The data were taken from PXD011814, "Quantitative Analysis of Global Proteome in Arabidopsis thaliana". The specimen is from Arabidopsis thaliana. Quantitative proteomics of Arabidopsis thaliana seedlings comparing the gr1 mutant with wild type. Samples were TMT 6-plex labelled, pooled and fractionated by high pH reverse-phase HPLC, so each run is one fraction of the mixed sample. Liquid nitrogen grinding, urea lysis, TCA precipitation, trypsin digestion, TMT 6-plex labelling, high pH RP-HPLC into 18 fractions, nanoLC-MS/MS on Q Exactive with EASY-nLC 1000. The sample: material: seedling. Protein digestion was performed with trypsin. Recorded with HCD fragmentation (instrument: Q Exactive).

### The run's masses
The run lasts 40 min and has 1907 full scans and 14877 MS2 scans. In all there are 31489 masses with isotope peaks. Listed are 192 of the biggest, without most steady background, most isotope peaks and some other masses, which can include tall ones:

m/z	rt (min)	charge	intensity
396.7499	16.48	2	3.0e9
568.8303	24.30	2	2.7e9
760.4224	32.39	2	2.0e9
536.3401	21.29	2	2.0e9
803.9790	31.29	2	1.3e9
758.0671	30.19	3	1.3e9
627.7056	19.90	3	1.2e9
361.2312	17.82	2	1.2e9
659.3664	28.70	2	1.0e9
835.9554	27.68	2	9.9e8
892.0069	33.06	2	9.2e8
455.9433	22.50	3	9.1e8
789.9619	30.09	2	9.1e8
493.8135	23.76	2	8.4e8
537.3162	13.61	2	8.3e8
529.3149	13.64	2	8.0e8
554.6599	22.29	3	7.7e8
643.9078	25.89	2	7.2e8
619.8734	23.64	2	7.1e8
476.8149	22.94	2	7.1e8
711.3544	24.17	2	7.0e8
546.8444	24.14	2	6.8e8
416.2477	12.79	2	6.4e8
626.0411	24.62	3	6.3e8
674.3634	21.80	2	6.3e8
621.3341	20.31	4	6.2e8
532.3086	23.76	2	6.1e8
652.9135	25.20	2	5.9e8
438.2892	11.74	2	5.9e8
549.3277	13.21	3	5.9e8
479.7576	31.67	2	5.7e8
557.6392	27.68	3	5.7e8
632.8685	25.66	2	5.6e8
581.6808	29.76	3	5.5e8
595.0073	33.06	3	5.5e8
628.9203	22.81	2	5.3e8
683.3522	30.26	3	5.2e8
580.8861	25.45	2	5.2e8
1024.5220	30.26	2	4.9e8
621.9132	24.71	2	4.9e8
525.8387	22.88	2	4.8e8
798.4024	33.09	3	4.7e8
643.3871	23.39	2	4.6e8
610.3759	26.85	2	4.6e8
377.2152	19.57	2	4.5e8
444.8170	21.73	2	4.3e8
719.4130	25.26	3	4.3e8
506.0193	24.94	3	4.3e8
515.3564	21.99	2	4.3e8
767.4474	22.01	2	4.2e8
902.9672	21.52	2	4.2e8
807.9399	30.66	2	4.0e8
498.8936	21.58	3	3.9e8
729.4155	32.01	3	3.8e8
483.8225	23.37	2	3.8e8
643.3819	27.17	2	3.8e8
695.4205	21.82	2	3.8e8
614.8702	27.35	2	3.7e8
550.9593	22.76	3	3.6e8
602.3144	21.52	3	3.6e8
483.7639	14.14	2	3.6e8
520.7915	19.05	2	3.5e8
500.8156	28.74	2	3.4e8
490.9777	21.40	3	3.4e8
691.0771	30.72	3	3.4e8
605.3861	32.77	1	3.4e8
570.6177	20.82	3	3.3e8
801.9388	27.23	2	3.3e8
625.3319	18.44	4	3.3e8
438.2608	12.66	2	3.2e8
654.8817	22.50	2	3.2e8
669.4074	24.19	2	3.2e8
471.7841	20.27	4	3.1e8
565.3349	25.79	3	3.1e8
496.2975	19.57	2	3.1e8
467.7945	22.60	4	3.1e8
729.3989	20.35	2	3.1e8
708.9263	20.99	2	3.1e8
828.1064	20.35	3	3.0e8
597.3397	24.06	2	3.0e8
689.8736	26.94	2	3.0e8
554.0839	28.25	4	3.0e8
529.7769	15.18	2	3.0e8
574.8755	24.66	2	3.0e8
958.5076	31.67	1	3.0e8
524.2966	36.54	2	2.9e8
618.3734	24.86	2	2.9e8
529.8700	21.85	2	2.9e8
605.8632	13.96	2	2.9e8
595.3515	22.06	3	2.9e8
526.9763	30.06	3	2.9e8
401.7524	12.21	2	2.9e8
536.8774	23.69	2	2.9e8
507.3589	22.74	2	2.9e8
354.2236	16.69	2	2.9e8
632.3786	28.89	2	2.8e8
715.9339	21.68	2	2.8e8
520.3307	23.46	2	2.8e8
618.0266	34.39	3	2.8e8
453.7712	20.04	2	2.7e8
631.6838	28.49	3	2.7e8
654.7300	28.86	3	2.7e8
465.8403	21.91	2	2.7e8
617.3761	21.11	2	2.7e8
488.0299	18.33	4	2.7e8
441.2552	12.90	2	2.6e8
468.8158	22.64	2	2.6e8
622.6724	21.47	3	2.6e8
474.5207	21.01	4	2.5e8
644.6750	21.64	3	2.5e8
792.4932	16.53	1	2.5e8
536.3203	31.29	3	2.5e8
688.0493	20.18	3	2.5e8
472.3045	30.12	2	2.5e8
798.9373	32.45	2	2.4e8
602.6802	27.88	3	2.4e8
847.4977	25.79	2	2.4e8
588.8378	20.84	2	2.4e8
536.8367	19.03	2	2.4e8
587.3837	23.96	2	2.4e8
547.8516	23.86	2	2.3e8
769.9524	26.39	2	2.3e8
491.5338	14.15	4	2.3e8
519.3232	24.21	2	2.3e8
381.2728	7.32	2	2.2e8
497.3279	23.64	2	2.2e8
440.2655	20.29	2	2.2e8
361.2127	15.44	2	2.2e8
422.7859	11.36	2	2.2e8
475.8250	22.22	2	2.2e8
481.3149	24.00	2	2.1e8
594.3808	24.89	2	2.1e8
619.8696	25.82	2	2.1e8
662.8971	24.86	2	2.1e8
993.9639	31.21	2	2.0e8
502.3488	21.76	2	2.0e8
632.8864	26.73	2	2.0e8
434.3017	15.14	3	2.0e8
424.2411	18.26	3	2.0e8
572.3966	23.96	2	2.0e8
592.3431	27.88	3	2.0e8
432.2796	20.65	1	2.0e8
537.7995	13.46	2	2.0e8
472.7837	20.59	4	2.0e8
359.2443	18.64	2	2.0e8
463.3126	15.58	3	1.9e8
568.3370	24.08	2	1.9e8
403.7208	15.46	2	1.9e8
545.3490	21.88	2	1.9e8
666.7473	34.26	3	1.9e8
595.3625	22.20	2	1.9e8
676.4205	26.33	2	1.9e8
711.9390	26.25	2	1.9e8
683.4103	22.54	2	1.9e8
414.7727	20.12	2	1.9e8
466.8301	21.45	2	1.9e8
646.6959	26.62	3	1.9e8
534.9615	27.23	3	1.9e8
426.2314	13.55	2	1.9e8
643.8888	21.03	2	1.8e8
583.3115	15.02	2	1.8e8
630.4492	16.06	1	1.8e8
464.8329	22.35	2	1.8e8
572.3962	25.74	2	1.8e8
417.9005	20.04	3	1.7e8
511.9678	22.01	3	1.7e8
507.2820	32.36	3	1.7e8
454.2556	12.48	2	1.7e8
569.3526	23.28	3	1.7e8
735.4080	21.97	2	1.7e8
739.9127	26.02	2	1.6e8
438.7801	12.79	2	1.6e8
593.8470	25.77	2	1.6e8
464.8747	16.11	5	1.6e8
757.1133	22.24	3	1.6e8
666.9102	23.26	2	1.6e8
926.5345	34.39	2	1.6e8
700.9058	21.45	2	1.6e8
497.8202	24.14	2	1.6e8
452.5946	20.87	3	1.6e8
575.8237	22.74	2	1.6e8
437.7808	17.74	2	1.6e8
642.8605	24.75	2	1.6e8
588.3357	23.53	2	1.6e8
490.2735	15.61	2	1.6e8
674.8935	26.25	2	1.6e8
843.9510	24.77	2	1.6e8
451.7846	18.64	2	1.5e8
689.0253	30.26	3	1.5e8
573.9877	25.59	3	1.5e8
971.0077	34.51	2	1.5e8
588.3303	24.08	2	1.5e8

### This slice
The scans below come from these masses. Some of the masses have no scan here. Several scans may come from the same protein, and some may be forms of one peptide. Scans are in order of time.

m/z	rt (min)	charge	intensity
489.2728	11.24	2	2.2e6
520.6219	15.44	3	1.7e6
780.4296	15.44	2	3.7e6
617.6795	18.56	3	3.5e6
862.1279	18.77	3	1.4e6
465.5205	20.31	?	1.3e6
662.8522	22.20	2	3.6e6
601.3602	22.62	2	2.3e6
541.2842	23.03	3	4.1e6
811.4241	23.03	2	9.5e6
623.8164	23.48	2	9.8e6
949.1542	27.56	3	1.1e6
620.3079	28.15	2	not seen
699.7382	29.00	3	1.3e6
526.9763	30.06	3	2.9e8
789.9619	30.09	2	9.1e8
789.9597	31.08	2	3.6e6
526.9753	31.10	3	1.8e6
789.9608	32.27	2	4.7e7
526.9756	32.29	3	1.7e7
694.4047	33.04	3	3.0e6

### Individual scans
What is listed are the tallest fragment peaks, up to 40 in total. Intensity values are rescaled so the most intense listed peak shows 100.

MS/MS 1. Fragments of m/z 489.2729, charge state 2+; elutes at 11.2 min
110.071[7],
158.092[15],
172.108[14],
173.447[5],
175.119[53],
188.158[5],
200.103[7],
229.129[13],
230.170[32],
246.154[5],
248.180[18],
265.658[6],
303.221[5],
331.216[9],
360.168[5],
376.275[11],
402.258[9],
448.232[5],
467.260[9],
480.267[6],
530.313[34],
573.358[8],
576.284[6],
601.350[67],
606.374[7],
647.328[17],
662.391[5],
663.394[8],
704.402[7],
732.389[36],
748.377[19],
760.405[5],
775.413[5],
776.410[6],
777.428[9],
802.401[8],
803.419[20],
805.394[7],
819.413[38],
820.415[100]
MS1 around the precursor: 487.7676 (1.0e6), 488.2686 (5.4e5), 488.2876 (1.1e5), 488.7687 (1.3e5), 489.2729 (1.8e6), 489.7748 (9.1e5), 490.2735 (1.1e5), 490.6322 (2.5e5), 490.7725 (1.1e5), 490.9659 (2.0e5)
Best candidate: [TMT6plex]-TAQAMAR
How sure: 0.99
Close rivals: none found
Source protein: Similarity to unknown protein (Q9LU52)
Explained peaks: 175.12 [y1], 246.15 [y2], 448.23 [y4], 576.28 [y5], 647.33 [y6], 331.22 [b1], 402.26 [b2], 530.31 [b3], 601.35 [b4], 732.39 [b5], 803.42 [b6], 158.09 [y1-17], 229.13 [y2-17], 360.17 [y3-17], 303.22 [a1], 573.36 [a4], 480.27 [p-18(2+)], 172.11 [internal-AQ-28], 200.10 [internal-AQ], 230.17 [whole tag]

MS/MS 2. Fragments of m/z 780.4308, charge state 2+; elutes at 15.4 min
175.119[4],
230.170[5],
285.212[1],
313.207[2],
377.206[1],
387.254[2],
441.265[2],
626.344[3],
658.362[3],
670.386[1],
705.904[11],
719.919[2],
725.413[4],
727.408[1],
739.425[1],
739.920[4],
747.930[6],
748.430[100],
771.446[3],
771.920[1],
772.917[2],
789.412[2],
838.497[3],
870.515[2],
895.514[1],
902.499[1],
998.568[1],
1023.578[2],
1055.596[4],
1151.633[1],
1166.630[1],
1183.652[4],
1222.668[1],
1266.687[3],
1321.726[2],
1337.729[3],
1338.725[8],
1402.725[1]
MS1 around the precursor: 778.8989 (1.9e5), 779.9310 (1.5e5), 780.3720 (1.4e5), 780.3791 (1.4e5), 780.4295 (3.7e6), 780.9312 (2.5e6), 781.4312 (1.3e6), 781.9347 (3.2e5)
Best candidate: [TMT6plex]-M[Oxidation]QGQVIGQQAVR
How sure: 0.90
Close rivals: none found
Source protein: Polyadenylate-binding protein RBP47B' (RBP47B', Q8VXZ9)
Explained peaks: 175.12 [y1], 658.36 [y6], 771.45 [y7], 870.52 [y8], 998.57 [y9], 1055.60 [y10], 1183.65 [y11], 377.21 [b1], 789.41 [b5], 902.50 [b6], 1166.63 [y11-17], 441.27 [b2-64], 626.34 [b4-64], 725.41 [b5-64], 838.50 [b6-64], 895.51 [b7-64], 1023.58 [b8-64], 1151.63 [b9-64], 1222.67 [b10-64], 748.43 [p-64(2+)], 771.92 [p-17(2+)], 230.17 [whole tag]

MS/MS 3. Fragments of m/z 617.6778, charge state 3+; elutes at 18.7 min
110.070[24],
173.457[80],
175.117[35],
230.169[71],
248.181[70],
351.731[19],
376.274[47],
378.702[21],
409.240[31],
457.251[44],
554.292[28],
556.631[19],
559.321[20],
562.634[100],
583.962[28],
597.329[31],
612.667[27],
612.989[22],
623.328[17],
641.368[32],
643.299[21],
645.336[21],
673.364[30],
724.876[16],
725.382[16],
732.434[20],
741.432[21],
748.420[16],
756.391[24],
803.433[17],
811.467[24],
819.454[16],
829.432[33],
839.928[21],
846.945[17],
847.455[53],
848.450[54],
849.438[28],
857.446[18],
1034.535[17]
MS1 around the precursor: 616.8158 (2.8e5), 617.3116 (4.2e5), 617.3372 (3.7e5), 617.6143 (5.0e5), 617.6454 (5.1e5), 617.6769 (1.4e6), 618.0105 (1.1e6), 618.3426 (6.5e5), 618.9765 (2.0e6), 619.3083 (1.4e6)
Best candidate: [TMT6plex]-K[TMT6plex]DDNTAGEWK[TMT6plex]
How sure: 0.90
Close rivals: none found
Source protein: Calreticulin-1 (CRT1, O04151) (or a close relative)
Explained peaks: 376.27 [y1], 748.42 [y4], 819.45 [y5], 1034.54 [y7], 351.73 [b2(2+)], 409.24 [b3(2+)], 645.34 [b8(2+)], 230.17 [whole tag]

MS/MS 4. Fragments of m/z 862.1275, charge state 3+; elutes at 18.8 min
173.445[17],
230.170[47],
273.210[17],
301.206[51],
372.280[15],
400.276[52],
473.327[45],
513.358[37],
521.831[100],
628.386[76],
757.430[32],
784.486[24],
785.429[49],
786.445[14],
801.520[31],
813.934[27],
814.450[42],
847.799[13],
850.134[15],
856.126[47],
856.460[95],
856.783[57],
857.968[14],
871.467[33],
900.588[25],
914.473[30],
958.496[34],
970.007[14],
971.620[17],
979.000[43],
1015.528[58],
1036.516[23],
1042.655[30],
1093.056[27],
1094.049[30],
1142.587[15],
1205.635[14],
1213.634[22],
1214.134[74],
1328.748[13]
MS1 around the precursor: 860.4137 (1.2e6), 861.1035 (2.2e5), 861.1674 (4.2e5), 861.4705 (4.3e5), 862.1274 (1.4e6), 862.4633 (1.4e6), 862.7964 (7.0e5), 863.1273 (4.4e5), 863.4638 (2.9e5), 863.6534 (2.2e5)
Best candidate: [TMT6plex]-AVLDEGGSGPGSNGDAAVATRPK[TMT6plex]
How sure: 0.99
Close rivals: none found
Source protein: Protein SUPPRESSOR OF K(+) TRANSPORT GROWTH DEFECT 1 (SKD1, Q9ZNT0)
Explained peaks: 473.33 [y2], 801.52 [y5], 900.59 [y6], 971.62 [y7], 1042.66 [y8], 521.83 [y8(2+)], 1328.75 [y11], 785.43 [y14(2+)], 813.93 [y15(2+)], 914.47 [y18(2+)], 979.00 [y19(2+)], 1036.52 [y20(2+)], 1093.06 [y21(2+)], 1142.59 [y22(2+)], 301.21 [b1], 400.28 [b2], 513.36 [b3], 628.39 [b4], 757.43 [b5], 814.45 [b6], 871.47 [b7], 958.50 [b8], 1015.53 [b9], 784.49 [y5-17], 273.21 [a1], 372.28 [a2], 856.13 [p-18(3+)], 856.46 [p-17(3+)], 230.17 [whole tag]

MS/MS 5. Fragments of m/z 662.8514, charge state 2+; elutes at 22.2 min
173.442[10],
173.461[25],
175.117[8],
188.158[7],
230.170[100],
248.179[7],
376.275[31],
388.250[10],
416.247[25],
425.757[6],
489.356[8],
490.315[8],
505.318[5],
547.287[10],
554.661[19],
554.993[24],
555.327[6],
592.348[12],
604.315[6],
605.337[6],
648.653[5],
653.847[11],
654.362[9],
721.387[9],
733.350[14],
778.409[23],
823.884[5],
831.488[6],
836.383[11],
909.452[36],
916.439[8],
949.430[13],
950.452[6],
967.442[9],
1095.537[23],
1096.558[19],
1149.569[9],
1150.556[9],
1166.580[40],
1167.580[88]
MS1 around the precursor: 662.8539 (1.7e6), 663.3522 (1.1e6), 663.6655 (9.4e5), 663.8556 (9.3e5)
Best candidate: [TMT6plex]-WMGESEK[TMT6plex]
How sure: 0.99
Close rivals: none found
Source protein: Protein SUPPRESSOR OF K(+) TRANSPORT GROWTH DEFECT 1 (SKD1, Q9ZNT0)
Explained peaks: 376.28 [y1], 505.32 [y2], 592.35 [y3], 721.39 [y4], 778.41 [y5], 909.45 [y6], 416.25 [b1], 547.29 [b2], 604.32 [b3], 733.35 [b4], 949.43 [b6], 388.25 [a1], 653.85 [p-18(2+)], 230.17 [whole tag]

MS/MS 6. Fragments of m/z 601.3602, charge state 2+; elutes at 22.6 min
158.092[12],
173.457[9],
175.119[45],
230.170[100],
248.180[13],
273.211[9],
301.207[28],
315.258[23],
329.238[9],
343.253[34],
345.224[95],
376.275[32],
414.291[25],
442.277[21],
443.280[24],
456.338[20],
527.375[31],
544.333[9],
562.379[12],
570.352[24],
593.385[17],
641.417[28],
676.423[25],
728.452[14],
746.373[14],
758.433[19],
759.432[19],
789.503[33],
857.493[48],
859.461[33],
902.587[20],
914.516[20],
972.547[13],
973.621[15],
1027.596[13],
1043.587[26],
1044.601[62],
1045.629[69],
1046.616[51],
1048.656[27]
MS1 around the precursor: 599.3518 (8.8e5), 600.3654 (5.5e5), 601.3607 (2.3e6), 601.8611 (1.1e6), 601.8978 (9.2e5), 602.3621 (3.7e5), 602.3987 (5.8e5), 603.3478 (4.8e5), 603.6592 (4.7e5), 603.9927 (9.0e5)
Best candidate: [TMT6plex]-ILANTDGLR
How sure: 0.99
Close rivals: none found
Source protein: Topless-related protein 2 (TPR2, Q9LRZ0)
Explained peaks: 175.12 [y1], 345.22 [y3], 746.37 [y7], 859.46 [y8], 343.25 [b1], 456.34 [b2], 527.38 [b3], 641.42 [b4], 857.49 [b6], 914.52 [b7], 1027.60 [b8], 158.09 [y1-17], 315.26 [a1], 230.17 [whole tag]

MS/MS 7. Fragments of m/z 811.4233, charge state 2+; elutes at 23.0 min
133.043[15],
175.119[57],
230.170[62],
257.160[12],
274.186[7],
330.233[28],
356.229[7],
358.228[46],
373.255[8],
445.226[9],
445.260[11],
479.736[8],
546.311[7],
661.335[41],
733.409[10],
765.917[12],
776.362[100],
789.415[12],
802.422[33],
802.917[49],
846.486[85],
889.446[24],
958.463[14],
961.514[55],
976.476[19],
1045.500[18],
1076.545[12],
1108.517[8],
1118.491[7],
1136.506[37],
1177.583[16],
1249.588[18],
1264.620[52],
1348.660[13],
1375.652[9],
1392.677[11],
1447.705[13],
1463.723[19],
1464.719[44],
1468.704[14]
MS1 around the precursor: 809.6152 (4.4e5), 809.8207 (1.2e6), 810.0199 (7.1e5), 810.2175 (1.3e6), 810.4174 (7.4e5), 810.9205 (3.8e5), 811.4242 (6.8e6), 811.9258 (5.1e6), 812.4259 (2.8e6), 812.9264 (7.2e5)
Best candidate: [TMT6plex]-QSTDDISC[Carbamidomethyl]IVVR
How sure: 0.99
Close rivals: none found
Source protein: protein-serine/threonine phosphatase (At2g20630, A0A178VQ14)
Explained peaks: 175.12 [y1], 274.19 [y2], 373.26 [y3], 846.49 [y7], 961.51 [y8], 1076.55 [y9], 1177.58 [y10], 1264.62 [y11], 358.23 [b1], 445.26 [b2], 546.31 [b3], 661.34 [b4], 776.36 [b5], 889.45 [b6], 976.48 [b7], 1136.51 [b8], 1249.59 [b9], 1348.66 [b10], 257.16 [y2-17], 356.23 [y3-17], 958.46 [b7-18], 1118.49 [b8-18], 330.23 [a1], 1108.52 [a8], 802.42 [p-18(2+)], 802.92 [p-17(2+)], 133.04 [immonium C(cam)], 230.17 [whole tag]

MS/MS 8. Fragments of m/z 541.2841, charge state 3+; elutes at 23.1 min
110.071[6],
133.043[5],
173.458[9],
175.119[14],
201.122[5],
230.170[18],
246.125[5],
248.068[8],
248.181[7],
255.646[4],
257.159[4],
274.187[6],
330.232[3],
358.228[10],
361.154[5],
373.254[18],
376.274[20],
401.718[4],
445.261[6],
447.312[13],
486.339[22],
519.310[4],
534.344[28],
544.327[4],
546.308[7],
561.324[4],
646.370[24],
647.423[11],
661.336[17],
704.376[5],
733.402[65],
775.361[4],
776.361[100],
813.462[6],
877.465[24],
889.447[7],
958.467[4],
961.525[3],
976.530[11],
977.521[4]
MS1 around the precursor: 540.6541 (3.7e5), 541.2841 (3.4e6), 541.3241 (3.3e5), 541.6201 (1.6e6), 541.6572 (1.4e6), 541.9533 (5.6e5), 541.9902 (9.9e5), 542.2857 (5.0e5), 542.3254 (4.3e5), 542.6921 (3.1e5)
Same neutral mass as scan 7, in a different charge state and at about the same time. The peaks in common include scan 7's b2, b3, b4, b5, b6, y1, y2 and y3.
Best candidate: [TMT6plex]-QSTDDISC[Carbamidomethyl]IVVR
How sure: 0.99
Close rivals: none found
Source protein: protein-serine/threonine phosphatase (At2g20630, A0A178VQ14)
Explained peaks: 175.12 [y1], 274.19 [y2], 373.25 [y3], 486.34 [y4], 646.37 [y5], 733.40 [y6], 358.23 [b1], 445.26 [b2], 546.31 [b3], 661.34 [b4], 776.36 [b5], 889.45 [b6], 257.16 [y2-17], 958.47 [b7-18], 330.23 [a1], 201.12 [internal-IS], 248.07 [internal-SC[Carbamidomethyl]], 361.15 [internal-ISC[Carbamidomethyl]], 133.04 [immonium C(cam)], 230.17 [whole tag]
Further peaks fit a co-eluting peptide: [TMT6plex]-AM[Oxidation]ITTGGVLSAK[TMT6plex]/3 at m/z 541.66, with 376.27 [y1], 447.31 [y2], 534.34 [y3], 561.32 [b3], 877.47 [b7], 976.53 [b8]

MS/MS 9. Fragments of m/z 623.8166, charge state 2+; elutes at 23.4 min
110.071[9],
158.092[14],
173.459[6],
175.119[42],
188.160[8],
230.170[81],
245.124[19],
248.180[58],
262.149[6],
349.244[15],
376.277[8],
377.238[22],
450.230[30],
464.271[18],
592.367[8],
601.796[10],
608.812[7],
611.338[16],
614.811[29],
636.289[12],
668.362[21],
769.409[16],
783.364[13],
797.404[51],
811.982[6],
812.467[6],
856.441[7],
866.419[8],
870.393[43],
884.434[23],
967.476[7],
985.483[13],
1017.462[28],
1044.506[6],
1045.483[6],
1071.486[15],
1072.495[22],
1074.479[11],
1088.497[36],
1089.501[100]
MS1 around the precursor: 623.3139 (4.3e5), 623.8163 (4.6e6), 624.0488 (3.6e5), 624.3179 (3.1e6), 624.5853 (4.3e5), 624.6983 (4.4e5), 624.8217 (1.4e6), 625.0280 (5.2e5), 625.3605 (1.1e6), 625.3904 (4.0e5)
Best candidate: [TMT6plex]-FSFGESTSR
How sure: 0.99
Close rivals: none found
Source protein: Sodium/pyruvate cotransporter BASS2, chloroplastic (BASS2, Q1EBV7)
Explained peaks: 175.12 [y1], 262.15 [y2], 450.23 [y4], 636.29 [y6], 783.36 [y7], 870.39 [y8], 377.24 [b1], 464.27 [b2], 611.34 [b3], 668.36 [b4], 797.40 [b5], 884.43 [b6], 985.48 [b7], 158.09 [y1-17], 245.12 [y2-17], 866.42 [b6-18], 967.48 [b7-18], 349.24 [a1], 769.41 [a5], 856.44 [a6], 614.81 [p-18(2+)], 230.17 [whole tag]

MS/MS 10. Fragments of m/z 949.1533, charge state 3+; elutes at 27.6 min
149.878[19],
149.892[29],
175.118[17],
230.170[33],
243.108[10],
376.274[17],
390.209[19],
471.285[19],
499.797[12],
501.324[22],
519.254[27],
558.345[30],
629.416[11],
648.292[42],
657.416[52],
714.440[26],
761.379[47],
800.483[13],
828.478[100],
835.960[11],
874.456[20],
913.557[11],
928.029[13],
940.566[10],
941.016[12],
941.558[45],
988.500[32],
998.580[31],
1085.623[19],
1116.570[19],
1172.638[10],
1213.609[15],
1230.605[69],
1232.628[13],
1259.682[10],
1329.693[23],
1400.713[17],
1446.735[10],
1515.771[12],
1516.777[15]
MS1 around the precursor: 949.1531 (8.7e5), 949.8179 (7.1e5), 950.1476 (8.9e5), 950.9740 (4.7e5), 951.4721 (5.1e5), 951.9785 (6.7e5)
Best candidate: [TMT6plex]-GTIGVGNLGSSSADAVNQNIIEETNR
How sure: 0.99
Close rivals: none found
Source protein: Probable xyloglucan 6-xylosyltransferase 5 (XXT5, Q9CA75)
Explained peaks: 175.12 [y1], 390.21 [y3], 519.25 [y4], 648.29 [y5], 761.38 [y6], 874.46 [y7], 988.50 [y8], 1116.57 [y9], 1230.61 [y10], 1329.69 [y11], 1400.71 [y12], 501.32 [b3], 558.35 [b4], 657.42 [b5], 714.44 [b6], 828.48 [b7], 941.56 [b8], 998.58 [b9], 1085.62 [b10], 1172.64 [b11], 1259.68 [b12], 1516.78 [b15], 629.42 [a5], 800.48 [a7], 243.11 [internal-NQ], 230.17 [whole tag]

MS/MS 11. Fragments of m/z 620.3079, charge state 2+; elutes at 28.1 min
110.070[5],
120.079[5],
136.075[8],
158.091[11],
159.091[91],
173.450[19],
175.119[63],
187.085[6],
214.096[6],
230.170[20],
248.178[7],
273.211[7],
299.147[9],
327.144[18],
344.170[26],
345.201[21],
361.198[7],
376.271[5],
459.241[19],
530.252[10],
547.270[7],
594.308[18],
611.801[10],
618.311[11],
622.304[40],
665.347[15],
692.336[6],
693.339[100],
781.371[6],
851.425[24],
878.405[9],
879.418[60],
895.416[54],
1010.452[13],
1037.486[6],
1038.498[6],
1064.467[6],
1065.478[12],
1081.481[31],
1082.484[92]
Best candidate: [TMT6plex]-DNYAWWR
How sure: 0.99
Close rivals: none found
Source protein: 4-alpha-glucanotransferase DPE2 (DPE2, Q8RXD9)
Explained peaks: 175.12 [y1], 361.20 [y2], 547.27 [y3], 618.31 [y4], 781.37 [y5], 895.42 [y6], 345.20 [b1], 459.24 [b2], 622.30 [b3], 693.34 [b4], 879.42 [b5], 1065.48 [b6], 158.09 [y1-17], 344.17 [y2-17], 530.25 [y3-17], 878.41 [y6-17], 594.31 [a3], 665.35 [a4], 851.43 [a5], 611.80 [p-17(2+)], 136.08 [immonium Y], 159.09 [immonium W], 230.17 [whole tag]

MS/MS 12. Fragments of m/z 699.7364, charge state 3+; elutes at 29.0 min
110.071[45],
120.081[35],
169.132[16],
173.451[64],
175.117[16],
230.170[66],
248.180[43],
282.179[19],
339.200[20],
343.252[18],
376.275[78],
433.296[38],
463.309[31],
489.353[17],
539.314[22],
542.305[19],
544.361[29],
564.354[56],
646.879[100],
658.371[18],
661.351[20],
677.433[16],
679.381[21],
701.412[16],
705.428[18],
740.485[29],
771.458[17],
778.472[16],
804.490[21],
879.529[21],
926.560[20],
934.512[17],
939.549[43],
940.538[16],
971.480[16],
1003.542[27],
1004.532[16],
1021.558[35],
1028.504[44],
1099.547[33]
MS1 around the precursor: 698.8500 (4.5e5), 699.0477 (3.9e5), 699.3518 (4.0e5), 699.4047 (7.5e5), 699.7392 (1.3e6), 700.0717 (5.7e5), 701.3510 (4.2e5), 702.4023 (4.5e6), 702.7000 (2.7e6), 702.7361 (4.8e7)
Best candidate: [TMT6plex]-IWELPAHAM[Oxidation]TGLVGK[TMT6plex]
How sure: 0.90
Close rivals: none found
Source protein: 4-alpha-glucanotransferase DPE2 (DPE2, Q8RXD9)
Explained peaks: 376.28 [y1], 433.30 [y2], 343.25 [b1], 658.37 [b3], 771.46 [b4], 939.55 [b6], 282.18 [internal-LPA], 110.07 [immonium H], 230.17 [whole tag]

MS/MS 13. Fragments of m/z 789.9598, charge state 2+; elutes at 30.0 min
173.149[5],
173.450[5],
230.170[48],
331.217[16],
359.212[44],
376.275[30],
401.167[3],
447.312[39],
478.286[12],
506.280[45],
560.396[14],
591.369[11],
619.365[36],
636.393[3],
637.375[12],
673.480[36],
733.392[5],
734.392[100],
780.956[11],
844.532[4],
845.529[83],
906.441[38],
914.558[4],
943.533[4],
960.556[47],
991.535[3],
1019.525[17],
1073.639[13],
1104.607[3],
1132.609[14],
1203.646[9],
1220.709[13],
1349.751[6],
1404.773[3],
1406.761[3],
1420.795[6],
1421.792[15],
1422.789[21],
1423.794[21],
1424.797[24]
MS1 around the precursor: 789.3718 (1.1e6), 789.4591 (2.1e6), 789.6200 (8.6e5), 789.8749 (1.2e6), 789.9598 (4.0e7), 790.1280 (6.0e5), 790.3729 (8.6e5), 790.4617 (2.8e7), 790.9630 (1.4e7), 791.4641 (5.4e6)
Best candidate: [TMT6plex]-EFLN[Deamidated]GDLIAK[TMT6plex]
How sure: 0.99
Close rivals: none found
Source protein: Photosystem I reaction center subunit III, chloroplastic (PSAF, Q9SHE8)
Explained peaks: 376.28 [y1], 447.31 [y2], 560.40 [y3], 673.48 [y4], 845.53 [y6], 960.56 [y7], 1073.64 [y8], 1220.71 [y9], 359.21 [b1], 506.28 [b2], 619.37 [b3], 734.39 [b4], 906.44 [b6], 1019.53 [b7], 1132.61 [b8], 1203.65 [b9], 943.53 [y7-17], 331.22 [a1], 478.29 [a2], 591.37 [a3], 991.54 [a7], 1104.61 [a8], 780.96 [p-18(2+)], 401.17 [internal-LN[Deamidated]GD], 230.17 [whole tag]

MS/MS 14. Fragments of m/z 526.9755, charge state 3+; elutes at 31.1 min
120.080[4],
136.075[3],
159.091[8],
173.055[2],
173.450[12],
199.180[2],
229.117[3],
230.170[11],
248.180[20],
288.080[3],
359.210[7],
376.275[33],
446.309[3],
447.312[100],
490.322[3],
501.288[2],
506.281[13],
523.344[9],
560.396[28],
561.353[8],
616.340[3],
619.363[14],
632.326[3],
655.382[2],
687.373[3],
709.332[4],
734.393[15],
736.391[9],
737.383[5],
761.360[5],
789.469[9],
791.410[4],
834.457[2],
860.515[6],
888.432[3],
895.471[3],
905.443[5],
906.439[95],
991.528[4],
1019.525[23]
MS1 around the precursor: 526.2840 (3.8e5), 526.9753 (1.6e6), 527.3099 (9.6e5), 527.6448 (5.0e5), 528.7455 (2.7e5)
Same neutral mass as scan 13, in a different charge state. Shared peaks include scan 13's b2, b3, b4, b6, b7, y1, y2 and y3.
Best candidate: [TMT6plex]-EFLN[Deamidated]GDLIAK[TMT6plex]
How sure: 0.99
Close rivals: none found
Source protein: Photosystem I reaction center subunit III, chloroplastic (PSAF, Q9SHE8)
Explained peaks: 376.28 [y1], 447.31 [y2], 560.40 [y3], 359.21 [b1], 506.28 [b2], 619.36 [b3], 734.39 [b4], 791.41 [b5], 906.44 [b6], 1019.53 [b7], 888.43 [b6-18], 991.53 [a7], 173.06 [internal-N[Deamidated]G], 229.12 [internal-LN[Deamidated]], 288.08 [internal-N[Deamidated]GD], 120.08 [immonium F], 230.17 [whole tag]

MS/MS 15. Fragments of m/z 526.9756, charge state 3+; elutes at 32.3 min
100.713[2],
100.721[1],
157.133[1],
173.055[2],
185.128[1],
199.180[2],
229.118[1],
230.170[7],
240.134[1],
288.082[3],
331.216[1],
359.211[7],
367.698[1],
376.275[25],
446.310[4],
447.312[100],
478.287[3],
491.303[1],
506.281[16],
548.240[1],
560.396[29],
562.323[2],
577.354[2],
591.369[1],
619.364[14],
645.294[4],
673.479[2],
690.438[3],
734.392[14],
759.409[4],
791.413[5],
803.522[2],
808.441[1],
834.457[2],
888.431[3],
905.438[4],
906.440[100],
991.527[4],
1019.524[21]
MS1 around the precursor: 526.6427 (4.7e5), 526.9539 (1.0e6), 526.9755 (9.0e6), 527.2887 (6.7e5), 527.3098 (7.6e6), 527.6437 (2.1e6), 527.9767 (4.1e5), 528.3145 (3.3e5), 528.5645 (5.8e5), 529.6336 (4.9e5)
The same neutral mass as scan 13, at another charge, but 2 min later. Shared peaks include that scan's b3, b4, b6, b7, y1, y2, y3 and y4.
Best candidate: [TMT6plex]-EFLN[Deamidated]GDLIAK[TMT6plex]
How sure: 0.99
Close rivals: none found
Source protein: Photosystem I reaction center subunit III, chloroplastic (PSAF, Q9SHE8)
Explained peaks: 376.28 [y1], 447.31 [y2], 560.40 [y3], 673.48 [y4], 359.21 [b1], 506.28 [b2], 619.36 [b3], 734.39 [b4], 791.41 [b5], 906.44 [b6], 1019.52 [b7], 888.43 [b6-18], 331.22 [a1], 478.29 [a2], 591.37 [a3], 991.53 [a7], 157.13 [internal-IA-28], 173.06 [internal-N[Deamidated]G], 185.13 [internal-IA], 229.12 [internal-LN[Deamidated]], 288.08 [internal-N[Deamidated]GD], 230.17 [whole tag]

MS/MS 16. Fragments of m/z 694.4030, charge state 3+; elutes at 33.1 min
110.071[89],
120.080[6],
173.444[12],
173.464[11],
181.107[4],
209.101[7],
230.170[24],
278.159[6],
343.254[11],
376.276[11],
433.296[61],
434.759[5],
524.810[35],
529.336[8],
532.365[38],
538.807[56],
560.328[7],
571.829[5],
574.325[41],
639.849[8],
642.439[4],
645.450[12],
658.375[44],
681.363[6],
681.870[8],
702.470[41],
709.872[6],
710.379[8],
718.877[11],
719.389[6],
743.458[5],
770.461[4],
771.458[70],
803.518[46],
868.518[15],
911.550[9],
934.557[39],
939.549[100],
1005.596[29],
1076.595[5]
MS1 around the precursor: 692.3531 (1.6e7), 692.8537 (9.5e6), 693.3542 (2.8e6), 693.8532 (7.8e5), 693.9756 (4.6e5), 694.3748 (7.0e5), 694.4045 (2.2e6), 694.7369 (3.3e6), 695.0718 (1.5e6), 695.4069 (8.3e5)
Relative to scan 12, this peptide measures about 16.00 Da lighter. The peaks in common include that scan's b1, b3, b4, b6, y1 and y2.
Best candidate: [TMT6plex]-IWELPAHAMTGLVGK[TMT6plex]
How sure: 0.99
Close rivals: none found
Source protein: 4-alpha-glucanotransferase DPE2 (DPE2, Q8RXD9)
Explained peaks: 376.28 [y1], 433.30 [y2], 532.37 [y3], 645.45 [y4], 702.47 [y5], 803.52 [y6], 934.56 [y7], 1005.60 [y8], 571.83 [y9(2+)], 343.25 [b1], 529.34 [b2], 658.38 [b3], 771.46 [b4], 868.52 [b5], 939.55 [b6], 538.81 [b7(2+)], 574.33 [b8(2+)], 639.85 [b9(2+)], 718.88 [b11(2+)], 681.36 [b10-18(2+)], 709.87 [b11-18(2+)], 911.55 [a6], 181.11 [internal-AH-28], 209.10 [internal-AH], 110.07 [immonium H], 230.17 [whole tag], 681.87 [b10-18(2+) M+1], 710.38 [b11-18(2+) M+1]

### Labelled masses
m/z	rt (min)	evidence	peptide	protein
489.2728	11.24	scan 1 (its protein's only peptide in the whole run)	[TMT6plex]-TAQAMAR	Similarity to unknown protein (Q9LU52) (rests on one peptide)
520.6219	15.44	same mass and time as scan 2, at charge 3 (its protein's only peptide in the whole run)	[TMT6plex]-M[Oxidation]QGQVIGQQAVR	RBP47B' (rests on one peptide)
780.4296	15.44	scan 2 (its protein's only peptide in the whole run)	[TMT6plex]-M[Oxidation]QGQVIGQQAVR	RBP47B' (rests on one peptide)
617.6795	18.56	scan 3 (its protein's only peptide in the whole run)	[TMT6plex]-K[TMT6plex]DDNTAGEWK[TMT6plex]	CRT1 (or a close relative) (rests on one peptide)
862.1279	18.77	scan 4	[TMT6plex]-AVLDEGGSGPGSNGDAAVATRPK[TMT6plex]	SKD1
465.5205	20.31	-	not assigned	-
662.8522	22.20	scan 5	[TMT6plex]-WMGESEK[TMT6plex]	SKD1
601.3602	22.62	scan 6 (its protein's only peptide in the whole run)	[TMT6plex]-ILANTDGLR	TPR2 (rests on one peptide)
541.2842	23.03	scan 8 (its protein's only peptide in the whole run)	[TMT6plex]-QSTDDISC[Carbamidomethyl]IVVR	protein-serine/threonine phosphatase (A0A178VQ14) (rests on one peptide)
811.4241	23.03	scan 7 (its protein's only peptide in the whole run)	[TMT6plex]-QSTDDISC[Carbamidomethyl]IVVR	protein-serine/threonine phosphatase (A0A178VQ14) (rests on one peptide)
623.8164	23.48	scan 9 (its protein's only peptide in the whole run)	[TMT6plex]-FSFGESTSR	BASS2 (rests on one peptide)
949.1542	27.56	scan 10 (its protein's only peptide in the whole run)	[TMT6plex]-GTIGVGNLGSSSADAVNQNIIEETNR	XXT5 (rests on one peptide)
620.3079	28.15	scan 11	[TMT6plex]-DNYAWWR	DPE2
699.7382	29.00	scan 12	[TMT6plex]-IWELPAHAM[Oxidation]TGLVGK[TMT6plex]	DPE2
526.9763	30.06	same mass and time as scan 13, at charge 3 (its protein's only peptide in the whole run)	[TMT6plex]-EFLN[Deamidated]GDLIAK[TMT6plex]	PSAF (rests on one peptide)
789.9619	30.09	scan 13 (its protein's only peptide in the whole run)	[TMT6plex]-EFLN[Deamidated]GDLIAK[TMT6plex]	PSAF (rests on one peptide)
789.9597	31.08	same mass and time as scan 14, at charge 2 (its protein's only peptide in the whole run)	[TMT6plex]-EFLN[Deamidated]GDLIAK[TMT6plex]	PSAF (rests on one peptide)
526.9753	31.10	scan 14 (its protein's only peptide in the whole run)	[TMT6plex]-EFLN[Deamidated]GDLIAK[TMT6plex]	PSAF (rests on one peptide)
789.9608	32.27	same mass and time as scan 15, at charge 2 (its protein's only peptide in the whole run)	[TMT6plex]-EFLN[Deamidated]GDLIAK[TMT6plex]	PSAF (rests on one peptide)
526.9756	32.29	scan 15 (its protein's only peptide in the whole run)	[TMT6plex]-EFLN[Deamidated]GDLIAK[TMT6plex]	PSAF (rests on one peptide)
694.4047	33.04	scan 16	[TMT6plex]-IWELPAHAMTGLVGK[TMT6plex]	DPE2

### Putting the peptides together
- Scans 4 and 5: 2 peptides of Protein SUPPRESSOR OF K(+) TRANSPORT GROWTH DEFECT 1 (SKD1, Q9ZNT0). These scans cover residues 71-93 and 205-211 of its 435 residues.
- Scans 11, 12 and 16: 2 peptides of 4-alpha-glucanotransferase DPE2 (DPE2, Q8RXD9). These scans cover residues 541-547 and 571-585 of its 955 residues.